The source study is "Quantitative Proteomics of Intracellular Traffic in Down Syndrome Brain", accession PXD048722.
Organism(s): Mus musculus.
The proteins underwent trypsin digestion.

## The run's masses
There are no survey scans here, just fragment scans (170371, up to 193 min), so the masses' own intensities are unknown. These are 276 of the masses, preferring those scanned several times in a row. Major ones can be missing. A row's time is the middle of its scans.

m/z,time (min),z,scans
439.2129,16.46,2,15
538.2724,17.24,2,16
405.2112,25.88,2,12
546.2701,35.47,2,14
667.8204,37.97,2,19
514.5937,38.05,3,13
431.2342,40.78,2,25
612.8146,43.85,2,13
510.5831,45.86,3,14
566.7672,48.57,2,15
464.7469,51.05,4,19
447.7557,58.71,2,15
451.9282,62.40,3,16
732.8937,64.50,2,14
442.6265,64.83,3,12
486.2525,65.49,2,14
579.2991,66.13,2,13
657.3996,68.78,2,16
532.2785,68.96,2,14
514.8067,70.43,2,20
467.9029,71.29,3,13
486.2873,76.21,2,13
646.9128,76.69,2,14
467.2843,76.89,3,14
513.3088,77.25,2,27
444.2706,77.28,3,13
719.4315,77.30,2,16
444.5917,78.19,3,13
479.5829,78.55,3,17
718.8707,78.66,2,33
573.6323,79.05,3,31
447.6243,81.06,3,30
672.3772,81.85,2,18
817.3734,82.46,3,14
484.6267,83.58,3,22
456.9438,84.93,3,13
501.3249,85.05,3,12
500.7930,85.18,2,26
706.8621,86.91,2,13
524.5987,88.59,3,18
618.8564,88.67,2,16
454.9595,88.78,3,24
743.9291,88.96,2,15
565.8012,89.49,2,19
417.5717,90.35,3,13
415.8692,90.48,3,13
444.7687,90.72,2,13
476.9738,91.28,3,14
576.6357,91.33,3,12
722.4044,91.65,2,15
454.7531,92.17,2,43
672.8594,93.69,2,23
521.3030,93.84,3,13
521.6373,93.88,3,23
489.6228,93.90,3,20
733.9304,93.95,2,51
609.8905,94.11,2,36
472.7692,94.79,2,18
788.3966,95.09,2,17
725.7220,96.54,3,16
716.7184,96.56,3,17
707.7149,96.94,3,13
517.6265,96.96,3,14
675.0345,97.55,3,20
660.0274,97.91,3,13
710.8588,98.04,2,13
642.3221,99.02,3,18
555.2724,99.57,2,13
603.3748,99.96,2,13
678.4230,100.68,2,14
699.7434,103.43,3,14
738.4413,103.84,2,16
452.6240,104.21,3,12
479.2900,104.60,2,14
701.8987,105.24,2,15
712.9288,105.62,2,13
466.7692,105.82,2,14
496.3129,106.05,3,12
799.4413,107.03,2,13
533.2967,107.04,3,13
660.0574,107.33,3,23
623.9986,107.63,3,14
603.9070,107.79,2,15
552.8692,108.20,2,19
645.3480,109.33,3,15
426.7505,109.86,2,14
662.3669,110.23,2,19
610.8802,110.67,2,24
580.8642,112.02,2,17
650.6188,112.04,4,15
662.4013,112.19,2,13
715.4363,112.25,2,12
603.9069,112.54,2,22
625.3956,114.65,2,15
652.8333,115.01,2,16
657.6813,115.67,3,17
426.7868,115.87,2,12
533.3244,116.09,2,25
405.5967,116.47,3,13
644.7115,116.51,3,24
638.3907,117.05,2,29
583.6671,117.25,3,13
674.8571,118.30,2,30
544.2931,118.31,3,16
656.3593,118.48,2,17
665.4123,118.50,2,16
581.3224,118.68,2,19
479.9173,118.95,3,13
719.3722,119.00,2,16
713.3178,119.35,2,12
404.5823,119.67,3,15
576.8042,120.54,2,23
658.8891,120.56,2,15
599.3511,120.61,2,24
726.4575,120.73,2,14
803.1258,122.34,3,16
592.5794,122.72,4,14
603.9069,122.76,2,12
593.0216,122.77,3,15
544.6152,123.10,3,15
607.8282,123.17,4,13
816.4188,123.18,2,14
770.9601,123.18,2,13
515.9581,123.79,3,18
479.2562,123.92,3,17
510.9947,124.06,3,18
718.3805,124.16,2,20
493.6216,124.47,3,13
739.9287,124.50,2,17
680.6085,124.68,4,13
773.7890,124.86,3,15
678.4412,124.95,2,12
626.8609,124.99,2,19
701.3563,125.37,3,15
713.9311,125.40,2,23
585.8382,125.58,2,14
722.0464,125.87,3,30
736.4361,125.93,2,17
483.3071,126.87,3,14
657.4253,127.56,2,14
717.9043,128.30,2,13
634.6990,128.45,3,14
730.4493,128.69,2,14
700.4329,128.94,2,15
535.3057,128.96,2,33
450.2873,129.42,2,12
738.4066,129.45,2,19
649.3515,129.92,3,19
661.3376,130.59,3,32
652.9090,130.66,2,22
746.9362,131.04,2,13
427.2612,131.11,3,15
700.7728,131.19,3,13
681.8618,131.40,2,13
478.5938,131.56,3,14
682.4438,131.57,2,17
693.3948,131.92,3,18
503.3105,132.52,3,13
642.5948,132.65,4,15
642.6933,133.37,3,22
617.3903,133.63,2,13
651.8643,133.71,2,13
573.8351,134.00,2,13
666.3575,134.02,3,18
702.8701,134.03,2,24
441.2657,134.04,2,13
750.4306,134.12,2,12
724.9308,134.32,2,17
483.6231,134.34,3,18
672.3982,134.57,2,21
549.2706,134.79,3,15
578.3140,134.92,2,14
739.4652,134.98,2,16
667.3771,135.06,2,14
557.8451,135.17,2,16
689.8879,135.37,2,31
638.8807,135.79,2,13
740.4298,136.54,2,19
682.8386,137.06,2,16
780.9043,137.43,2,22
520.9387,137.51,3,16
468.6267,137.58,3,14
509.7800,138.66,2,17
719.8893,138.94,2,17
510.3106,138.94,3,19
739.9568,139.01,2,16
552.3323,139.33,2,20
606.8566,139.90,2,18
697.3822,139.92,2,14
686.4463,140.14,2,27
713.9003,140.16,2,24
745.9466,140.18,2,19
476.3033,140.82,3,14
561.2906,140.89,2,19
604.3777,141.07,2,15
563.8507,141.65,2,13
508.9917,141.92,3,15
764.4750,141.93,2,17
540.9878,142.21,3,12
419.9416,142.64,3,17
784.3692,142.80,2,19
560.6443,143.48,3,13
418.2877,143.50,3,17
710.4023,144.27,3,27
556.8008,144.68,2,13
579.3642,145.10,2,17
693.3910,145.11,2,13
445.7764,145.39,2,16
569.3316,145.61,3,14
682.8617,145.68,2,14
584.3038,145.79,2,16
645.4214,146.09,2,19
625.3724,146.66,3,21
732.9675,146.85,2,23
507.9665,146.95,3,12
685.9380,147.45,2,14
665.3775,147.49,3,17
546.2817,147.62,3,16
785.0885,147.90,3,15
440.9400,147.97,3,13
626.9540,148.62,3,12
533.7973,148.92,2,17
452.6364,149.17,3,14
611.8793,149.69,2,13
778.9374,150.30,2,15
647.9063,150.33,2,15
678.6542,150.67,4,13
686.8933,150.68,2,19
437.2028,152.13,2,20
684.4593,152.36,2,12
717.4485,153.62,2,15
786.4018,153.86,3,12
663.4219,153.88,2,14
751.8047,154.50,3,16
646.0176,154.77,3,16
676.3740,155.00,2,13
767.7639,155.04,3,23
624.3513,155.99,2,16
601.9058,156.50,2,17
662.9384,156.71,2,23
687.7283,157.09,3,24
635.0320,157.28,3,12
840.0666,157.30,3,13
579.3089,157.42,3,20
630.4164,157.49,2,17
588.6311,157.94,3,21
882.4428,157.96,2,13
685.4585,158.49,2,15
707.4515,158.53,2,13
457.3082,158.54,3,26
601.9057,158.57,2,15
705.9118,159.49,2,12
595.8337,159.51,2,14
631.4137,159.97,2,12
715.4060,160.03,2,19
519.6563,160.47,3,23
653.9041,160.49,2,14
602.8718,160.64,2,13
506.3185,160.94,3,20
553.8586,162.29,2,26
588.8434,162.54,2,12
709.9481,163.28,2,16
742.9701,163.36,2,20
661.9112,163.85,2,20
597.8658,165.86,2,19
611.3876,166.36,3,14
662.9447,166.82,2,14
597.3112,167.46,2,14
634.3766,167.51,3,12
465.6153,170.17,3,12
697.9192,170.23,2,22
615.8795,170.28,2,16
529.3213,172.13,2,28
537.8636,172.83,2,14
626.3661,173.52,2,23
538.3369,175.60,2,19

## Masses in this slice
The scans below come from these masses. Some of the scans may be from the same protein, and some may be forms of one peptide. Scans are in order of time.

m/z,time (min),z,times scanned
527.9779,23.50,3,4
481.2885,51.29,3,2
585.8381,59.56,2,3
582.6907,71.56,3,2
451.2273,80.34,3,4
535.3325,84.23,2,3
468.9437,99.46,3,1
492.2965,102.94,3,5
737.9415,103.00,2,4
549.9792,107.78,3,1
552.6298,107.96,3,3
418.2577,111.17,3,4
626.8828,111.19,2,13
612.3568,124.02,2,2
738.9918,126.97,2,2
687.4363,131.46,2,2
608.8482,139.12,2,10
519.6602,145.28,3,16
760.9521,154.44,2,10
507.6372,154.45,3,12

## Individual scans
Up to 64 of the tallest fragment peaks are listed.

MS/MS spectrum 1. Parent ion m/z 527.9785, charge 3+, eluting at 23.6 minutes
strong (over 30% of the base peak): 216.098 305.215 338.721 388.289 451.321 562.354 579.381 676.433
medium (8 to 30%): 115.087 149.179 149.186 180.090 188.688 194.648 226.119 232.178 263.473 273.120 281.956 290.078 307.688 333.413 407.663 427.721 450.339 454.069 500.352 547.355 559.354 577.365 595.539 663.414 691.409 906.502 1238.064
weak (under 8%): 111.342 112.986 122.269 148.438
Peptide call: SQGSK[TMTpro]NPQK[TMTpro]
Reliability: 0.98
Competing matches: none close
From: BAR/IMD domain-containing adapter protein 2 (Baiap2, Q8BKX1)
Explained peaks:
216.10 b2+
226.12 internal PQ
273.12 b3+
305.22 intact tag
338.72 y3++
451.32 y1+
547.36 internal K[TMTpro]N
559.35 internal GSK[TMTpro]-H2O
562.35 y2-NH3+
577.37 internal GSK[TMTpro]
579.38 y2+
676.43 y3+
691.41 internal GSK[TMTpro]N
906.50 b6+

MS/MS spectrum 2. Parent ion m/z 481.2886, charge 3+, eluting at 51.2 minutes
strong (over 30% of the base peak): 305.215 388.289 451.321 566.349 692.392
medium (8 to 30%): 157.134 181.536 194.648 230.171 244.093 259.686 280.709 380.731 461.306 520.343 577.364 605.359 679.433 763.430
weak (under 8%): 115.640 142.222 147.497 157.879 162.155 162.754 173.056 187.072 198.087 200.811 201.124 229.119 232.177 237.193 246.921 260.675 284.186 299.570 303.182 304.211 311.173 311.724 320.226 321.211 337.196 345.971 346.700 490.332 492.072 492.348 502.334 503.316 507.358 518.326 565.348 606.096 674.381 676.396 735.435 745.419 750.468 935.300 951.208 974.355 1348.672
Peptide call: SK[TMTpro]GDALDK[TMTpro]
Reliability: 0.99
Competing matches: none close
From: BAR/IMD domain-containing adapter protein 2 (Baiap2, Q8BKX1)
Explained peaks:
173.06 internal GD
187.07 internal DA
201.12 internal LD-CO
229.12 internal LD
244.09 internal GDA
260.68 b2++
305.22 intact tag
346.70 b4++
451.32 y1+
490.33 internal K[TMTpro]G
492.35 a2+
502.33 b2-H2O+
503.32 b2-NH3+
520.34 b2+
566.35 y2+
577.36 b3+
605.36 internal K[TMTpro]GD
674.38 b4-H2O+
676.40 internal K[TMTpro]GDA
679.43 y3+
692.39 b4+
735.44 a5+
745.42 b5-H2O+
750.47 y4+
763.43 b5+

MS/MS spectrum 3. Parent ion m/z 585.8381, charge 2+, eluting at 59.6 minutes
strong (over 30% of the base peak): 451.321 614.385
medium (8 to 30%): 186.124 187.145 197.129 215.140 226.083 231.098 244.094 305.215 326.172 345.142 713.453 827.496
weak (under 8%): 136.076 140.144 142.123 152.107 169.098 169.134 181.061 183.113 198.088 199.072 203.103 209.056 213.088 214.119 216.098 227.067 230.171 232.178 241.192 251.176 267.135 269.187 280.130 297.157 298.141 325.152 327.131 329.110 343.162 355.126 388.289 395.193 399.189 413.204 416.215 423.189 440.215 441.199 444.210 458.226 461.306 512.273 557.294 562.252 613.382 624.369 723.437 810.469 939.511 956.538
Peptide call: LTENVYK[TMTpro]
Reliability: 0.98
Competing matches: none close
From: BAR/IMD domain-containing adapter protein 2 (Baiap2, Q8BKX1)
Explained peaks:
136.08 Imm-Y
186.12 internal NV-CO
187.15 a2+
197.13 b2-H2O+
203.10 internal TE-CO
213.09 internal TE-H2O
214.12 internal NV
215.14 b2+
216.10 internal EN-CO
226.08 internal EN-H2O
231.10 internal TE
244.09 internal EN
305.22 intact tag
325.15 internal ENV-H2O
326.17 b3-H2O+
327.13 internal TEN-H2O
343.16 internal ENV
345.14 internal TEN
440.22 b4-H2O+
441.20 b4-NH3+
444.21 internal TENV
451.32 y1+
458.23 b4+
557.29 b5+
614.39 y2+
713.45 y3+
810.47 y4-NH3+
827.50 y4+
939.51 y5-NH3+
956.54 y5+

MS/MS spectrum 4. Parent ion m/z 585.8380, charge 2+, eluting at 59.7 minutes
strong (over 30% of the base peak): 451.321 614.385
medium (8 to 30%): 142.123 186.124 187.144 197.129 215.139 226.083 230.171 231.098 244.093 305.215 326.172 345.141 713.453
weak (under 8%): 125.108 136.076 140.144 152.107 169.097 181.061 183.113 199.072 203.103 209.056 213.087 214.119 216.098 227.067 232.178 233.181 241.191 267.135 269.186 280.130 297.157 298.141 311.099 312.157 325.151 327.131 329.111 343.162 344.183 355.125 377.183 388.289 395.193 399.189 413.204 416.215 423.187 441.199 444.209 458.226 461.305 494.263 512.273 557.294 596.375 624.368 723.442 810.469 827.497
The same precursor as scan 3 and at about the same time. Recurring here: that scan's b2+, b4+, b5+, y1+, y2+, y3+ and y4+.
Peptide call: LTENVYK[TMTpro]
Reliability: 0.98
Competing matches: none close
From: BAR/IMD domain-containing adapter protein 2 (Baiap2, Q8BKX1)
Explained peaks:
136.08 Imm-Y
186.12 internal NV-CO
187.14 a2+
197.13 b2-H2O+
203.10 internal TE-CO
213.09 internal TE-H2O
214.12 internal NV
215.14 b2+
216.10 internal EN-CO
226.08 internal EN-H2O
231.10 internal TE
244.09 internal EN
305.22 intact tag
325.15 internal ENV-H2O
326.17 b3-H2O+
327.13 internal TEN-H2O
343.16 internal ENV
344.18 b3+
345.14 internal TEN
377.18 internal NVY
441.20 b4-NH3+
444.21 internal TENV
451.32 y1+
458.23 b4+
557.29 b5+
596.38 y2-H2O+
614.39 y2+
713.45 y3+
810.47 y4-NH3+
827.50 y4+

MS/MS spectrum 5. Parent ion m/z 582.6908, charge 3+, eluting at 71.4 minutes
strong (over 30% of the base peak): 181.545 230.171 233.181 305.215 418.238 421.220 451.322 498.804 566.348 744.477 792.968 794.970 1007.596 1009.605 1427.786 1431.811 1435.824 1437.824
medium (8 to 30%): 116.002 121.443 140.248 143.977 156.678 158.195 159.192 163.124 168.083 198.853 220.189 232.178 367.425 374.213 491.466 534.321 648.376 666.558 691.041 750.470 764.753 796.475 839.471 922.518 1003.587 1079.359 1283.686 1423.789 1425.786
Compared with scan 2, this peptide measures about 304.21 Da heavier. Shared peaks include that scan's y1+, y2+ and y4+. Moved by the same mass, divided by the ion's charge: that scan's b4++ to 498.80.
Peptide call: [TMTpro]-SK[TMTpro]GDALDK[TMTpro]
Reliability: 0.98
Competing matches: none close
From: BAR/IMD domain-containing adapter protein 2 (Baiap2, Q8BKX1)
Explained peaks:
305.22 intact tag
451.32 y1+
498.80 b4++
534.32 b5++
566.35 y2+
648.38 b7++
750.47 y4+
922.52 y6+

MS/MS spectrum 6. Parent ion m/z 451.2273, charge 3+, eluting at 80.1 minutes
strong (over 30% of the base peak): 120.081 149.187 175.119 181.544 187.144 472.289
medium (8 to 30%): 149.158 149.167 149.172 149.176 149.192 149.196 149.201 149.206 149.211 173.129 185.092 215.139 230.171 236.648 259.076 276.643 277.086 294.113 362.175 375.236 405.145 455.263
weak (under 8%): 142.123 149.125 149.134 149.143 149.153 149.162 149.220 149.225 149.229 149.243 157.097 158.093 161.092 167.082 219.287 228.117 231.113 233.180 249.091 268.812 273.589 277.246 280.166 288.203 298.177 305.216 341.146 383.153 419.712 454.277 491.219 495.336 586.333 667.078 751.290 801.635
Peptide call: TIM[Oxidation]EQFNPSLR
Reliability: 0.99
Competing matches: none close
From: BAR/IMD domain-containing adapter protein 2 (Baiap2, Q8BKX1)
Explained peaks:
120.08 Imm-F
157.10 internal PS-CO
158.09 y1-NH3+
167.08 internal PS-H2O
175.12 y1+
185.09 internal PS
187.14 a2+
215.14 b2+
236.65 y4++
249.09 internal M[Oxidation]E-CO
259.08 internal M[Oxidation]E-H2O
277.09 internal M[Oxidation]E
288.20 y2+
298.18 b3-CH4SO+
362.18 b3+
375.24 y3+
405.15 internal M[Oxidation]EQ
454.28 y4-H2O+
455.26 y4-NH3+
472.29 y4+
491.22 b4+
586.33 y5+

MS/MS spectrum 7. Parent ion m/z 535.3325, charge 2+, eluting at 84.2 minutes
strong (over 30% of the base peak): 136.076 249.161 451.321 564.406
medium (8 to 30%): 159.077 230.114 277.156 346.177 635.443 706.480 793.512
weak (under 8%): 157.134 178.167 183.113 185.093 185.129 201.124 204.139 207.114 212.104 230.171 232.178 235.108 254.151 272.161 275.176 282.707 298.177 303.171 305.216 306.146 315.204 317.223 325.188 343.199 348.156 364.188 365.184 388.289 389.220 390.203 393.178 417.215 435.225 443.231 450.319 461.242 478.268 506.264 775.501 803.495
Peptide call: YLSAALK[TMTpro]
Reliability: 0.98
Competing matches: none close
From: BAR/IMD domain-containing adapter protein 2 (Baiap2, Q8BKX1)
Explained peaks:
136.08 Imm-Y
157.13 internal AL-CO
159.08 internal SA
183.11 internal LS-H2O
185.13 internal AL
201.12 internal LS
212.10 internal SAA-H2O
230.11 internal SAA
249.16 a2+
254.15 internal LSA-H2O
272.16 internal LSA
277.16 b2+
305.22 intact tag
343.20 internal LSAA
346.18 b3-H2O+
364.19 b3+
417.22 b4-H2O+
435.23 b4+
451.32 y1+
478.27 a5+
506.26 b5+
564.41 y2+
635.44 y3+
706.48 y4+
775.50 y5-H2O+
793.51 y5+

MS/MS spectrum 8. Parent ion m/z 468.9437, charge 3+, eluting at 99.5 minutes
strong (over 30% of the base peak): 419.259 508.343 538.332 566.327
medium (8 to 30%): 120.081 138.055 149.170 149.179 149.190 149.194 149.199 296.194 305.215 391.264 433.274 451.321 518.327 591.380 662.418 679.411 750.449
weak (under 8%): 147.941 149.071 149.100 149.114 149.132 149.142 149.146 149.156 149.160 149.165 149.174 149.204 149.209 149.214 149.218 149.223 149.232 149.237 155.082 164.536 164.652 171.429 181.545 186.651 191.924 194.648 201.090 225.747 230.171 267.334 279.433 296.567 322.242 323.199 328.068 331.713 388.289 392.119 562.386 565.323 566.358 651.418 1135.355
Peptide call: [TMTpro]-NFIAM[Oxidation]GK[TMTpro]
Reliability: 0.99
Competing matches: none close
From: BAR/IMD domain-containing adapter protein 2 (Baiap2, Q8BKX1)
Explained peaks:
120.08 Imm-F
305.22 intact tag
391.26 a1+
419.26 b1+
451.32 y1+
508.34 y2+
538.33 a2+
566.33 b2+
591.38 y3-CH4SO+
651.42 a3+
662.42 y4-CH4SO+
679.41 b3+
750.45 b4+

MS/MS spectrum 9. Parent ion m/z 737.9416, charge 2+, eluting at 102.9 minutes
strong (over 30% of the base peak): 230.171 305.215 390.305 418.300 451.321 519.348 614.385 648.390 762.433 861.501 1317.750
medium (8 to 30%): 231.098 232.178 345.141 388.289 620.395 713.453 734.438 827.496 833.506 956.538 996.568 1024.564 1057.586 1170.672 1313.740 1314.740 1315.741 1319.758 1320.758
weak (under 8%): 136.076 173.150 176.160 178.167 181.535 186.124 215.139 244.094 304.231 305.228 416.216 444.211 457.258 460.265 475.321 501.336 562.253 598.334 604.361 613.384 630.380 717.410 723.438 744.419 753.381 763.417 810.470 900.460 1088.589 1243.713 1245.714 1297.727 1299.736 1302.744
Against scan 3, the neutral mass is about 304.21 Da heavier. The peaks in common include that scan's y1+, y2+, y3+, y4+ and y5+. Moved by the same mass: scan 3's b2+ to 519.35, b4+ to 762.43, b5+ to 861.50.
Peptide call: [TMTpro]-LTENVYK[TMTpro]
Reliability: 0.99
Competing matches: none close
From: BAR/IMD domain-containing adapter protein 2 (Baiap2, Q8BKX1)
Explained peaks:
136.08 Imm-Y
231.10 internal TE
244.09 internal EN
305.22 intact tag
345.14 internal TEN
390.31 a1+
418.30 b1+
444.21 internal TENV
451.32 y1+
501.34 b2-H2O+
519.35 b2+
614.39 y2+
620.40 a3+
630.38 b3-H2O+
648.39 b3+
713.45 y3+
734.44 a4+
744.42 b4-H2O+
762.43 b4+
810.47 y4-NH3+
827.50 y4+
833.51 a5+
861.50 b5+
956.54 y5+
996.57 a6+
1024.56 b6+
1057.59 y6+

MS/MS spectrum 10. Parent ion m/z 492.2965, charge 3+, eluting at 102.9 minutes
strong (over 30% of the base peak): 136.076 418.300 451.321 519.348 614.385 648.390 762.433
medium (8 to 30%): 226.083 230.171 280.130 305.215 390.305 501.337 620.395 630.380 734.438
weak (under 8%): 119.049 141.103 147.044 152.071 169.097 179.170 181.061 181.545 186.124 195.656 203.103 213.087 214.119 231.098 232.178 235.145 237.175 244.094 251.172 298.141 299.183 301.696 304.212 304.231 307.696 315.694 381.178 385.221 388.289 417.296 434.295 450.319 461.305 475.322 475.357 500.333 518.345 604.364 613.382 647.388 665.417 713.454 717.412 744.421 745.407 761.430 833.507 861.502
The same neutral mass as scan 9, at another charge and at about the same time. The peaks in common include that scan's b1+, b2+, b3+, b4+, b5+, y1+, y2+ and y3+.
Peptide call: [TMTpro]-LTENVYK[TMTpro]
Reliability: 0.99
Competing matches: none close
From: BAR/IMD domain-containing adapter protein 2 (Baiap2, Q8BKX1)
Explained peaks:
136.08 Imm-Y
186.12 internal NV-CO
203.10 internal TE-CO
213.09 internal TE-H2O
214.12 internal NV
226.08 internal EN-H2O
231.10 internal TE
244.09 internal EN
299.18 y2-NH3++
305.22 intact tag
307.70 y2++
390.31 a1+
418.30 b1+
434.30 y1-NH3+
451.32 y1+
501.34 b2-H2O+
519.35 b2+
614.39 y2+
620.40 a3+
630.38 b3-H2O+
648.39 b3+
713.45 y3+
734.44 a4+
744.42 b4-H2O+
745.41 b4-NH3+
762.43 b4+
833.51 a5+
861.50 b5+

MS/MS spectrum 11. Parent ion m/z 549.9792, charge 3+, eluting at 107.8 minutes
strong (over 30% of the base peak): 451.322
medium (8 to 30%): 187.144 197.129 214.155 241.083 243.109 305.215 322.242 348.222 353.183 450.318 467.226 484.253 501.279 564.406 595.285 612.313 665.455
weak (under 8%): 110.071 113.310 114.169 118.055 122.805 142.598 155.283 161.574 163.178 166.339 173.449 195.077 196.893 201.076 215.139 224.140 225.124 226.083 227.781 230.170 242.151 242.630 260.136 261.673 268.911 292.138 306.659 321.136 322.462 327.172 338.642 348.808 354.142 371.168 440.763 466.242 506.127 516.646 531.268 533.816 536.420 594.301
Peptide call: QIQNQLEETLK[TMTpro]
Reliability: 0.99
Competing matches: none close
From: BAR/IMD domain-containing adapter protein 2 (Baiap2, Q8BKX1)
Explained peaks:
187.14 internal TL-CO
197.13 internal TL-H2O
214.16 a2+
215.14 internal TL
224.14 b2-H2O+
225.12 b2-NH3+
242.15 b2+
243.11 internal QN
305.22 intact tag
353.18 b3-NH3+
371.17 internal QNQ
451.32 y1+
466.24 b4-H2O+
467.23 b4-NH3+
484.25 b4+
564.41 y2+
594.30 b5-H2O+
595.29 b5-NH3+
612.31 b5+
665.46 y3+

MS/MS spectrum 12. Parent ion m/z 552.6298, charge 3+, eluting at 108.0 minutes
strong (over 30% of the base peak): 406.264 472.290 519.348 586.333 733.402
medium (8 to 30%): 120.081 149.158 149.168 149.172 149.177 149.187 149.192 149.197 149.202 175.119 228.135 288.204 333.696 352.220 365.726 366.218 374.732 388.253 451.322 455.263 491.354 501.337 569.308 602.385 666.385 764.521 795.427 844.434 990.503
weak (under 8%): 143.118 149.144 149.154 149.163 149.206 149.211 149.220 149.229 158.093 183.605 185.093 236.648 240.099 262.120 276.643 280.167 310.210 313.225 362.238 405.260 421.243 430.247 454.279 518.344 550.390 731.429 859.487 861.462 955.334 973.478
Compared with scan 6, this peptide measures about 304.21 Da heavier. Recurring here: scan 6's y1+, y2+, y4+, y4++ and y5+. Shifted by that mass: that scan's b2+ to 519.35, b3+ to 666.39, b4+ to 795.43.
Peptide call: [TMTpro]-TIM[Oxidation]EQFNPSLR
Reliability: 0.99
Competing matches: none close
From: BAR/IMD domain-containing adapter protein 2 (Baiap2, Q8BKX1)
Explained peaks:
120.08 Imm-F
158.09 y1-NH3+
175.12 y1+
185.09 internal PS
228.14 y4-NH3++
236.65 y4++
262.12 internal FN
288.20 y2+
406.26 b1+
454.28 y4-H2O+
455.26 y4-NH3+
472.29 y4+
491.35 a2+
501.34 b2-H2O+
519.35 b2+
569.31 y5-NH3+
586.33 y5+
602.39 b3-CH4SO+
666.39 b3+
731.43 b4-CH4SO+
733.40 y6+
795.43 b4+
844.43 y7-NH3+
859.49 b5-CH4SO+
861.46 y7+
973.48 y8-NH3+
990.50 y8+

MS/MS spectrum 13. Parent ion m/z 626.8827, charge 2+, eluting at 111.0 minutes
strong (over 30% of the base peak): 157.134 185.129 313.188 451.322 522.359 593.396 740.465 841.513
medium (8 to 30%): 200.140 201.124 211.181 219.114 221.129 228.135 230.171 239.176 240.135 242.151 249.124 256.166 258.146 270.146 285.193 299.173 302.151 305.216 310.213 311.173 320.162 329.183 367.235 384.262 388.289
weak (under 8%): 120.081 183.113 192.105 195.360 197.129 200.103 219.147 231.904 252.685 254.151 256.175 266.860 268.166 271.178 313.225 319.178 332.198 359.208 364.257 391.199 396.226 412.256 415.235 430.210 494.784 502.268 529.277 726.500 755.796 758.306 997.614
Peptide call: ALAGVTFAAK[TMTpro]
Reliability: 0.99
Competing matches: none close
From: BAR/IMD domain-containing adapter protein 2 (Baiap2, Q8BKX1)
Explained peaks:
120.08 Imm-F
157.13 a2+
183.11 internal VT-H2O
185.13 b2+
201.12 internal VT
219.11 internal FA
221.13 internal TF-CO
228.14 internal AGV
240.14 internal GVT-H2O
242.15 internal LAG
249.12 internal TF
256.17 b3+
258.15 internal GVT
285.19 a4+
302.15 internal TFA-H2O
305.22 intact tag
313.19 b4+
320.16 internal TFA
329.18 internal AGVT
384.26 a5+
391.20 internal TFAA
412.26 b5+
451.32 y1+
522.36 y2+
593.40 y3+
740.47 y4+
841.51 y5+

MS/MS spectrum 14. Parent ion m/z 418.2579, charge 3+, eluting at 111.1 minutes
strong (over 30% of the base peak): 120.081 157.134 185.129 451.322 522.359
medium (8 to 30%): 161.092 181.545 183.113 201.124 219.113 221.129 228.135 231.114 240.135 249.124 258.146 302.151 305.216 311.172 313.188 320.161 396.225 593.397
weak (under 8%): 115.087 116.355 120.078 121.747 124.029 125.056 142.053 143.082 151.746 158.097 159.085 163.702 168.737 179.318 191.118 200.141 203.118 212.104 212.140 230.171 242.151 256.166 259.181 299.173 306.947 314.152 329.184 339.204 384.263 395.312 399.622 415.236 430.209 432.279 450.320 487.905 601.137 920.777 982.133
Same neutral mass as scan 13, in a different charge state and at about the same time. Shared peaks include scan 13's b2+, b3+, b4+, y1+, y2+ and y3+.
Peptide call: ALAGVTFAAK[TMTpro]
Reliability: 0.99
Competing matches: none close
From: BAR/IMD domain-containing adapter protein 2 (Baiap2, Q8BKX1)
Explained peaks:
115.09 internal AA-CO
120.08 Imm-F
143.08 internal AA
157.13 a2+
183.11 internal VT-H2O
185.13 b2+
191.12 internal FA-CO
201.12 internal VT
219.11 internal FA
221.13 internal TF-CO
228.14 internal AGV
231.11 internal TF-H2O
240.14 internal GVT-H2O
242.15 internal LAG
249.12 internal TF
256.17 b3+
258.15 internal GVT
302.15 internal TFA-H2O
305.22 intact tag
313.19 b4+
320.16 internal TFA
329.18 internal AGVT
451.32 y1+
522.36 y2+
593.40 y3+

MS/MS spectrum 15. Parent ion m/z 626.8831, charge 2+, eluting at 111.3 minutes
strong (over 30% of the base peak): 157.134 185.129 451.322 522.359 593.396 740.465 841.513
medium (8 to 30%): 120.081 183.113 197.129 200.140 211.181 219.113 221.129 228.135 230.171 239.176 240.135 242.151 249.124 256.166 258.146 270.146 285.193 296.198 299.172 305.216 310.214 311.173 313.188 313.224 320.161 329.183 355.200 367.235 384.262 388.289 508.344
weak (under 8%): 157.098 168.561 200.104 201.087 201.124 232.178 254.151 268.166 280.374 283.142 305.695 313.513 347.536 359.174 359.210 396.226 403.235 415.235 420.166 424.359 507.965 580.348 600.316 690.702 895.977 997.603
Same neutral mass as scan 14, in a different charge state and at about the same time. Recurring here: scan 14's b2+, b3+, b4+, y1+, y2+ and y3+.
Peptide call: ALAGVTFAAK[TMTpro]
Reliability: 0.99
Competing matches: none close
From: BAR/IMD domain-containing adapter protein 2 (Baiap2, Q8BKX1)
Explained peaks:
120.08 Imm-F
157.10 internal GV
157.13 a2+
183.11 internal VT-H2O
185.13 b2+
201.12 internal VT
219.11 internal FA
221.13 internal TF-CO
228.14 internal AGV
240.14 internal GVT-H2O
242.15 internal LAG
249.12 internal TF
256.17 b3+
258.15 internal GVT
285.19 a4+
305.22 intact tag
313.19 b4+
320.16 internal TFA
329.18 internal AGVT
451.32 y1+
522.36 y2+
593.40 y3+
740.47 y4+
841.51 y5+
997.60 y7+

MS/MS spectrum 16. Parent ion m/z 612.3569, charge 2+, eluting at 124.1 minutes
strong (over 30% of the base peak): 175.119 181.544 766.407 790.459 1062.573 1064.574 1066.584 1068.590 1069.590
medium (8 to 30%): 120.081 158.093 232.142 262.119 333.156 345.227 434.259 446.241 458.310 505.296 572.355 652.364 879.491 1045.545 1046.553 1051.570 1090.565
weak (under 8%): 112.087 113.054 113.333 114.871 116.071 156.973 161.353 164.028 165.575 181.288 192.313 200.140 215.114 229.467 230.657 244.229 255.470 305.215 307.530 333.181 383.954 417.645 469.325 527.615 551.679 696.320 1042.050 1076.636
Peptide call: [TMTpro]-EAFNIIGR
Reliability: 0.99
Competing matches: none close
From: GPI-anchor transamidase component PIGS (Pigs, Q6PD26)
Explained peaks:
112.09 Imm-R-NH3
120.08 Imm-F
158.09 y1-NH3+
175.12 y1+
215.11 y2-NH3+
232.14 y2+
305.22 intact tag
333.16 internal AFN
345.23 y3+
434.26 b1+
446.24 internal AFNI
458.31 y4+
505.30 b2+
572.36 y5+
652.36 b3+
766.41 b4+
790.46 y7+
879.49 b5+

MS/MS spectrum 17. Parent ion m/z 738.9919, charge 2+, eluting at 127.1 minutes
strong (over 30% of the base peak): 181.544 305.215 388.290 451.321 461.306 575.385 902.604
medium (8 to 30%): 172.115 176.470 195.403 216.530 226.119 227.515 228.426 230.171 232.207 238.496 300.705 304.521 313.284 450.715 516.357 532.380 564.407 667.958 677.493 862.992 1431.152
Peptide call: [TMTpro]-RLEPIIK[TMTpro]
Reliability: 0.95
Competing matches: none close
From: Aldehyde oxidase 3 (Aox3, G3X982)
Explained peaks:
305.22 intact tag
451.32 y1+
461.31 b1+
564.41 y2+
677.49 y3+

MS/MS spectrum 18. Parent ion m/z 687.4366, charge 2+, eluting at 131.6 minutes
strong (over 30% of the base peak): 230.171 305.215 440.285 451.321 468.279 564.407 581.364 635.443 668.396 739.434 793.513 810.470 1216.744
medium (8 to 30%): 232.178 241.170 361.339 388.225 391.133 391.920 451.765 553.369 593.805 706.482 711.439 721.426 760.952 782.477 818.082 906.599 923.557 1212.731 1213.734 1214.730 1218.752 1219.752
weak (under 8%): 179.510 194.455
Against scan 7, this peptide measures about 304.21 Da heavier. Shared peaks include scan 7's y1+, y2+, y3+, y4+ and y5+. Shifted by that mass: that scan's b2+ to 581.36, b3+ to 668.40, b4+ to 739.43, b5+ to 810.47.
Peptide call: [TMTpro]-YLSAALK[TMTpro]
Reliability: 0.99
Competing matches: none close
From: BAR/IMD domain-containing adapter protein 2 (Baiap2, Q8BKX1)
Explained peaks:
305.22 intact tag
440.29 a1+
451.32 y1+
468.28 b1+
553.37 a2+
564.41 y2+
581.36 b2+
635.44 y3+
668.40 b3+
706.48 y4+
711.44 a4+
721.43 b4-H2O+
739.43 b4+
782.48 a5+
793.51 y5+
810.47 b5+
906.60 y6+
923.56 b6+

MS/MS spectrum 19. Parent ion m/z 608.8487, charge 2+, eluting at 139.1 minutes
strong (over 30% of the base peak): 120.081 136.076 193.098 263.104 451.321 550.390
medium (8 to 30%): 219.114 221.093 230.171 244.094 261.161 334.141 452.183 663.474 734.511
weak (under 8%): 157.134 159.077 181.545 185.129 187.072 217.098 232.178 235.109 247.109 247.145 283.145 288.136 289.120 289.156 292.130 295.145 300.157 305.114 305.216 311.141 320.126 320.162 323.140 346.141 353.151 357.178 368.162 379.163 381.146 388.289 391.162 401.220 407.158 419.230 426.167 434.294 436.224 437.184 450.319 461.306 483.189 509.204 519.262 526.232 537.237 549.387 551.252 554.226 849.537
Peptide call: GYFDALVK[TMTpro]
Reliability: 0.99
Competing matches: none close
From: BAR/IMD domain-containing adapter protein 2 (Baiap2, Q8BKX1)
Explained peaks:
120.08 Imm-F
136.08 Imm-Y
157.13 internal AL-CO
159.08 internal DA-CO
185.13 internal AL
187.07 internal DA
193.10 a2+
221.09 b2+
235.11 internal FD-CO
263.10 internal FD
283.15 internal YF-CO
300.16 internal DAL
305.22 intact tag
311.14 internal YF
334.14 internal FDA
368.16 b3+
426.17 internal YFD
434.29 y1-NH3+
451.32 y1+
483.19 b4+
526.23 a5+
550.39 y2+
554.23 b5+
663.47 y3+
734.51 y4+
849.54 y5+

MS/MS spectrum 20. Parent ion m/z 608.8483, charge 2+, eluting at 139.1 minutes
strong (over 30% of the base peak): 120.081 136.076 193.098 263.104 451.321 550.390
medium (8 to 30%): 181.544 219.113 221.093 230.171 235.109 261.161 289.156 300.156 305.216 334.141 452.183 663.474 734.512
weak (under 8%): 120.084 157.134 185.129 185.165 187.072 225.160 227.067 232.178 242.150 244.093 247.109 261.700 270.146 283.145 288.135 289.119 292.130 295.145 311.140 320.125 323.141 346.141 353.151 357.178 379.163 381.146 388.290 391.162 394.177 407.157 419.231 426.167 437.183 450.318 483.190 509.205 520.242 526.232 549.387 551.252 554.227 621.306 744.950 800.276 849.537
The same precursor as scan 19 and at about the same time. The peaks in common include scan 19's b2+, b4+, b5+, y1+, y2+, y3+, y4+ and y5+.
Peptide call: GYFDALVK[TMTpro]
Reliability: 0.99
Competing matches: none close
From: BAR/IMD domain-containing adapter protein 2 (Baiap2, Q8BKX1)
Explained peaks:
120.08 Imm-F
136.08 Imm-Y
157.13 internal AL-CO
185.13 internal AL
187.07 internal DA
193.10 a2+
221.09 b2+
235.11 internal FD-CO
263.10 internal FD
283.15 internal YF-CO
300.16 internal DAL
305.22 intact tag
311.14 internal YF
334.14 internal FDA
426.17 internal YFD
451.32 y1+
483.19 b4+
526.23 a5+
550.39 y2+
554.23 b5+
663.47 y3+
734.51 y4+
849.54 y5+

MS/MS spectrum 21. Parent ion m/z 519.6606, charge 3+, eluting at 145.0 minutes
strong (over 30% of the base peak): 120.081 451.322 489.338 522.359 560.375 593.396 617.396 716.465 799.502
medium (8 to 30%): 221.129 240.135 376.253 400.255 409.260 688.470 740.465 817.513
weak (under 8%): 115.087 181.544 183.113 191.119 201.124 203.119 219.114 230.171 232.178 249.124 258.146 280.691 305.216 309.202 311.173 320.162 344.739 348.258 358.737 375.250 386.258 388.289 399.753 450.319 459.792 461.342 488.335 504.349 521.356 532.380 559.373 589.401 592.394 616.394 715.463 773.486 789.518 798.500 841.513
Against scan 14, this peptide measures about 304.21 Da heavier. The peaks in common include scan 14's y1+, y2+ and y3+. Moved by the same mass: that scan's b2+ to 489.34, b3+ to 560.38, b4+ to 617.40.
Peptide call: [TMTpro]-ALAGVTFAAK[TMTpro]
Reliability: 0.99
Competing matches: none close
From: BAR/IMD domain-containing adapter protein 2 (Baiap2, Q8BKX1)
Explained peaks:
120.08 Imm-F
183.11 internal VT-H2O
191.12 internal FA-CO
201.12 internal VT
219.11 internal FA
221.13 internal TF-CO
240.14 internal GVT-H2O
249.12 internal TF
258.15 internal GVT
305.22 intact tag
320.16 internal TFA
348.26 a1+
376.25 b1+
451.32 y1+
461.34 a2+
489.34 b2+
504.35 y2-H2O+
522.36 y2+
532.38 a3+
560.38 b3+
589.40 a4+
593.40 y3+
617.40 b4+
688.47 a5+
716.47 b5+
740.47 y4+
789.52 a6+
799.50 b6-H2O+
817.51 b6+
841.51 y5+

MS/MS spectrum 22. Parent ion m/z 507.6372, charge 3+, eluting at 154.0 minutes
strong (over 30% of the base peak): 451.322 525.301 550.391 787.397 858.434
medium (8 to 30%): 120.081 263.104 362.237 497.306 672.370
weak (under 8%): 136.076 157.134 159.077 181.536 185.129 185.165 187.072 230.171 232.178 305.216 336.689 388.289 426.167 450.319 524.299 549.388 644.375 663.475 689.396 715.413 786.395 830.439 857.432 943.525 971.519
Relative to scan 19, this peptide measures about 304.21 Da heavier. The peaks in common include that scan's y1+, y2+ and y3+. Moved by the same mass: that scan's b2+ to 525.30, b3+ to 672.37, b4+ to 787.40, b5+ to 858.43.
Peptide call: [TMTpro]-GYFDALVK[TMTpro]
Reliability: 0.99
Competing matches: none close
From: BAR/IMD domain-containing adapter protein 2 (Baiap2, Q8BKX1)
Explained peaks:
120.08 Imm-F
136.08 Imm-Y
157.13 internal AL-CO
159.08 internal DA-CO
185.13 internal AL
187.07 internal DA
263.10 internal FD
305.22 intact tag
362.24 b1+
426.17 internal YFD
451.32 y1+
497.31 a2+
525.30 b2+
550.39 y2+
644.38 a3+
663.48 y3+
672.37 b3+
787.40 b4+
830.44 a5+
858.43 b5+
943.53 a6+
971.52 b6+

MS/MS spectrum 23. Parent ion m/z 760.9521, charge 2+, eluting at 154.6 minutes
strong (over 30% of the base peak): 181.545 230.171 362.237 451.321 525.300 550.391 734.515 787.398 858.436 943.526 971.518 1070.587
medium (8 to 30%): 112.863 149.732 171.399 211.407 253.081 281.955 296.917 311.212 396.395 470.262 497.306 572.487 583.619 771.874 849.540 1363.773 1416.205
Same neutral mass as scan 22, in a different charge state. Shared peaks include that scan's b1+, b2+, b4+, b5+, b6+, y1+ and y2+.
Peptide call: [TMTpro]-GYFDALVK[TMTpro]
Reliability: 0.99
Competing matches: none close
From: BAR/IMD domain-containing adapter protein 2 (Baiap2, Q8BKX1)
Explained peaks:
362.24 b1+
451.32 y1+
497.31 a2+
525.30 b2+
550.39 y2+
734.52 y4+
787.40 b4+
849.54 y5+
858.44 b5+
943.53 a6+
971.52 b6+
1070.59 b7+

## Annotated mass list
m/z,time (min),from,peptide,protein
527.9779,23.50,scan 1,SQGSK[TMTpro]NPQK[TMTpro],Baiap2
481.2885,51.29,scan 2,SK[TMTpro]GDALDK[TMTpro],Baiap2
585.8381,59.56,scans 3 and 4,LTENVYK[TMTpro],Baiap2
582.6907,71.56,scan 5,[TMTpro]-SK[TMTpro]GDALDK[TMTpro],Baiap2
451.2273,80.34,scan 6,TIM[Oxidation]EQFNPSLR,Baiap2
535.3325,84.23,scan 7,YLSAALK[TMTpro],Baiap2
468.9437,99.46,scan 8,[TMTpro]-NFIAM[Oxidation]GK[TMTpro],Baiap2
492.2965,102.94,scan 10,[TMTpro]-LTENVYK[TMTpro],Baiap2
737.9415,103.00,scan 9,[TMTpro]-LTENVYK[TMTpro],Baiap2
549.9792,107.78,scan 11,QIQNQLEETLK[TMTpro],Baiap2
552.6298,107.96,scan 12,[TMTpro]-TIM[Oxidation]EQFNPSLR,Baiap2
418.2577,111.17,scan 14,ALAGVTFAAK[TMTpro],Baiap2
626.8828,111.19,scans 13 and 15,ALAGVTFAAK[TMTpro],Baiap2
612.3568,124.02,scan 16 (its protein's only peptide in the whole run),[TMTpro]-EAFNIIGR,Pigs (rests on one peptide)
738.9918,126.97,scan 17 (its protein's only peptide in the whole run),[TMTpro]-RLEPIIK[TMTpro],Aox3 (rests on one peptide)
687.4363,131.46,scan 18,[TMTpro]-YLSAALK[TMTpro],Baiap2
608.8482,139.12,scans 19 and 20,GYFDALVK[TMTpro],Baiap2
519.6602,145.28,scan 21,[TMTpro]-ALAGVTFAAK[TMTpro],Baiap2
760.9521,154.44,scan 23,[TMTpro]-GYFDALVK[TMTpro],Baiap2
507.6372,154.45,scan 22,[TMTpro]-GYFDALVK[TMTpro],Baiap2

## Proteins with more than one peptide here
- Scans 1, 2, 3, 4, 5, 6, 7, 8, 9, 10, 11, 12, 13, 14, 15, 18, 19, 20, 21, 22 and 23: 9 peptides of BAR/IMD domain-containing adapter protein 2 (Baiap2, Q8BKX1). These scans cover residues 12-36, 41-58, 85-95, 115-121, 129-136 and 148-156 of its 535 residues.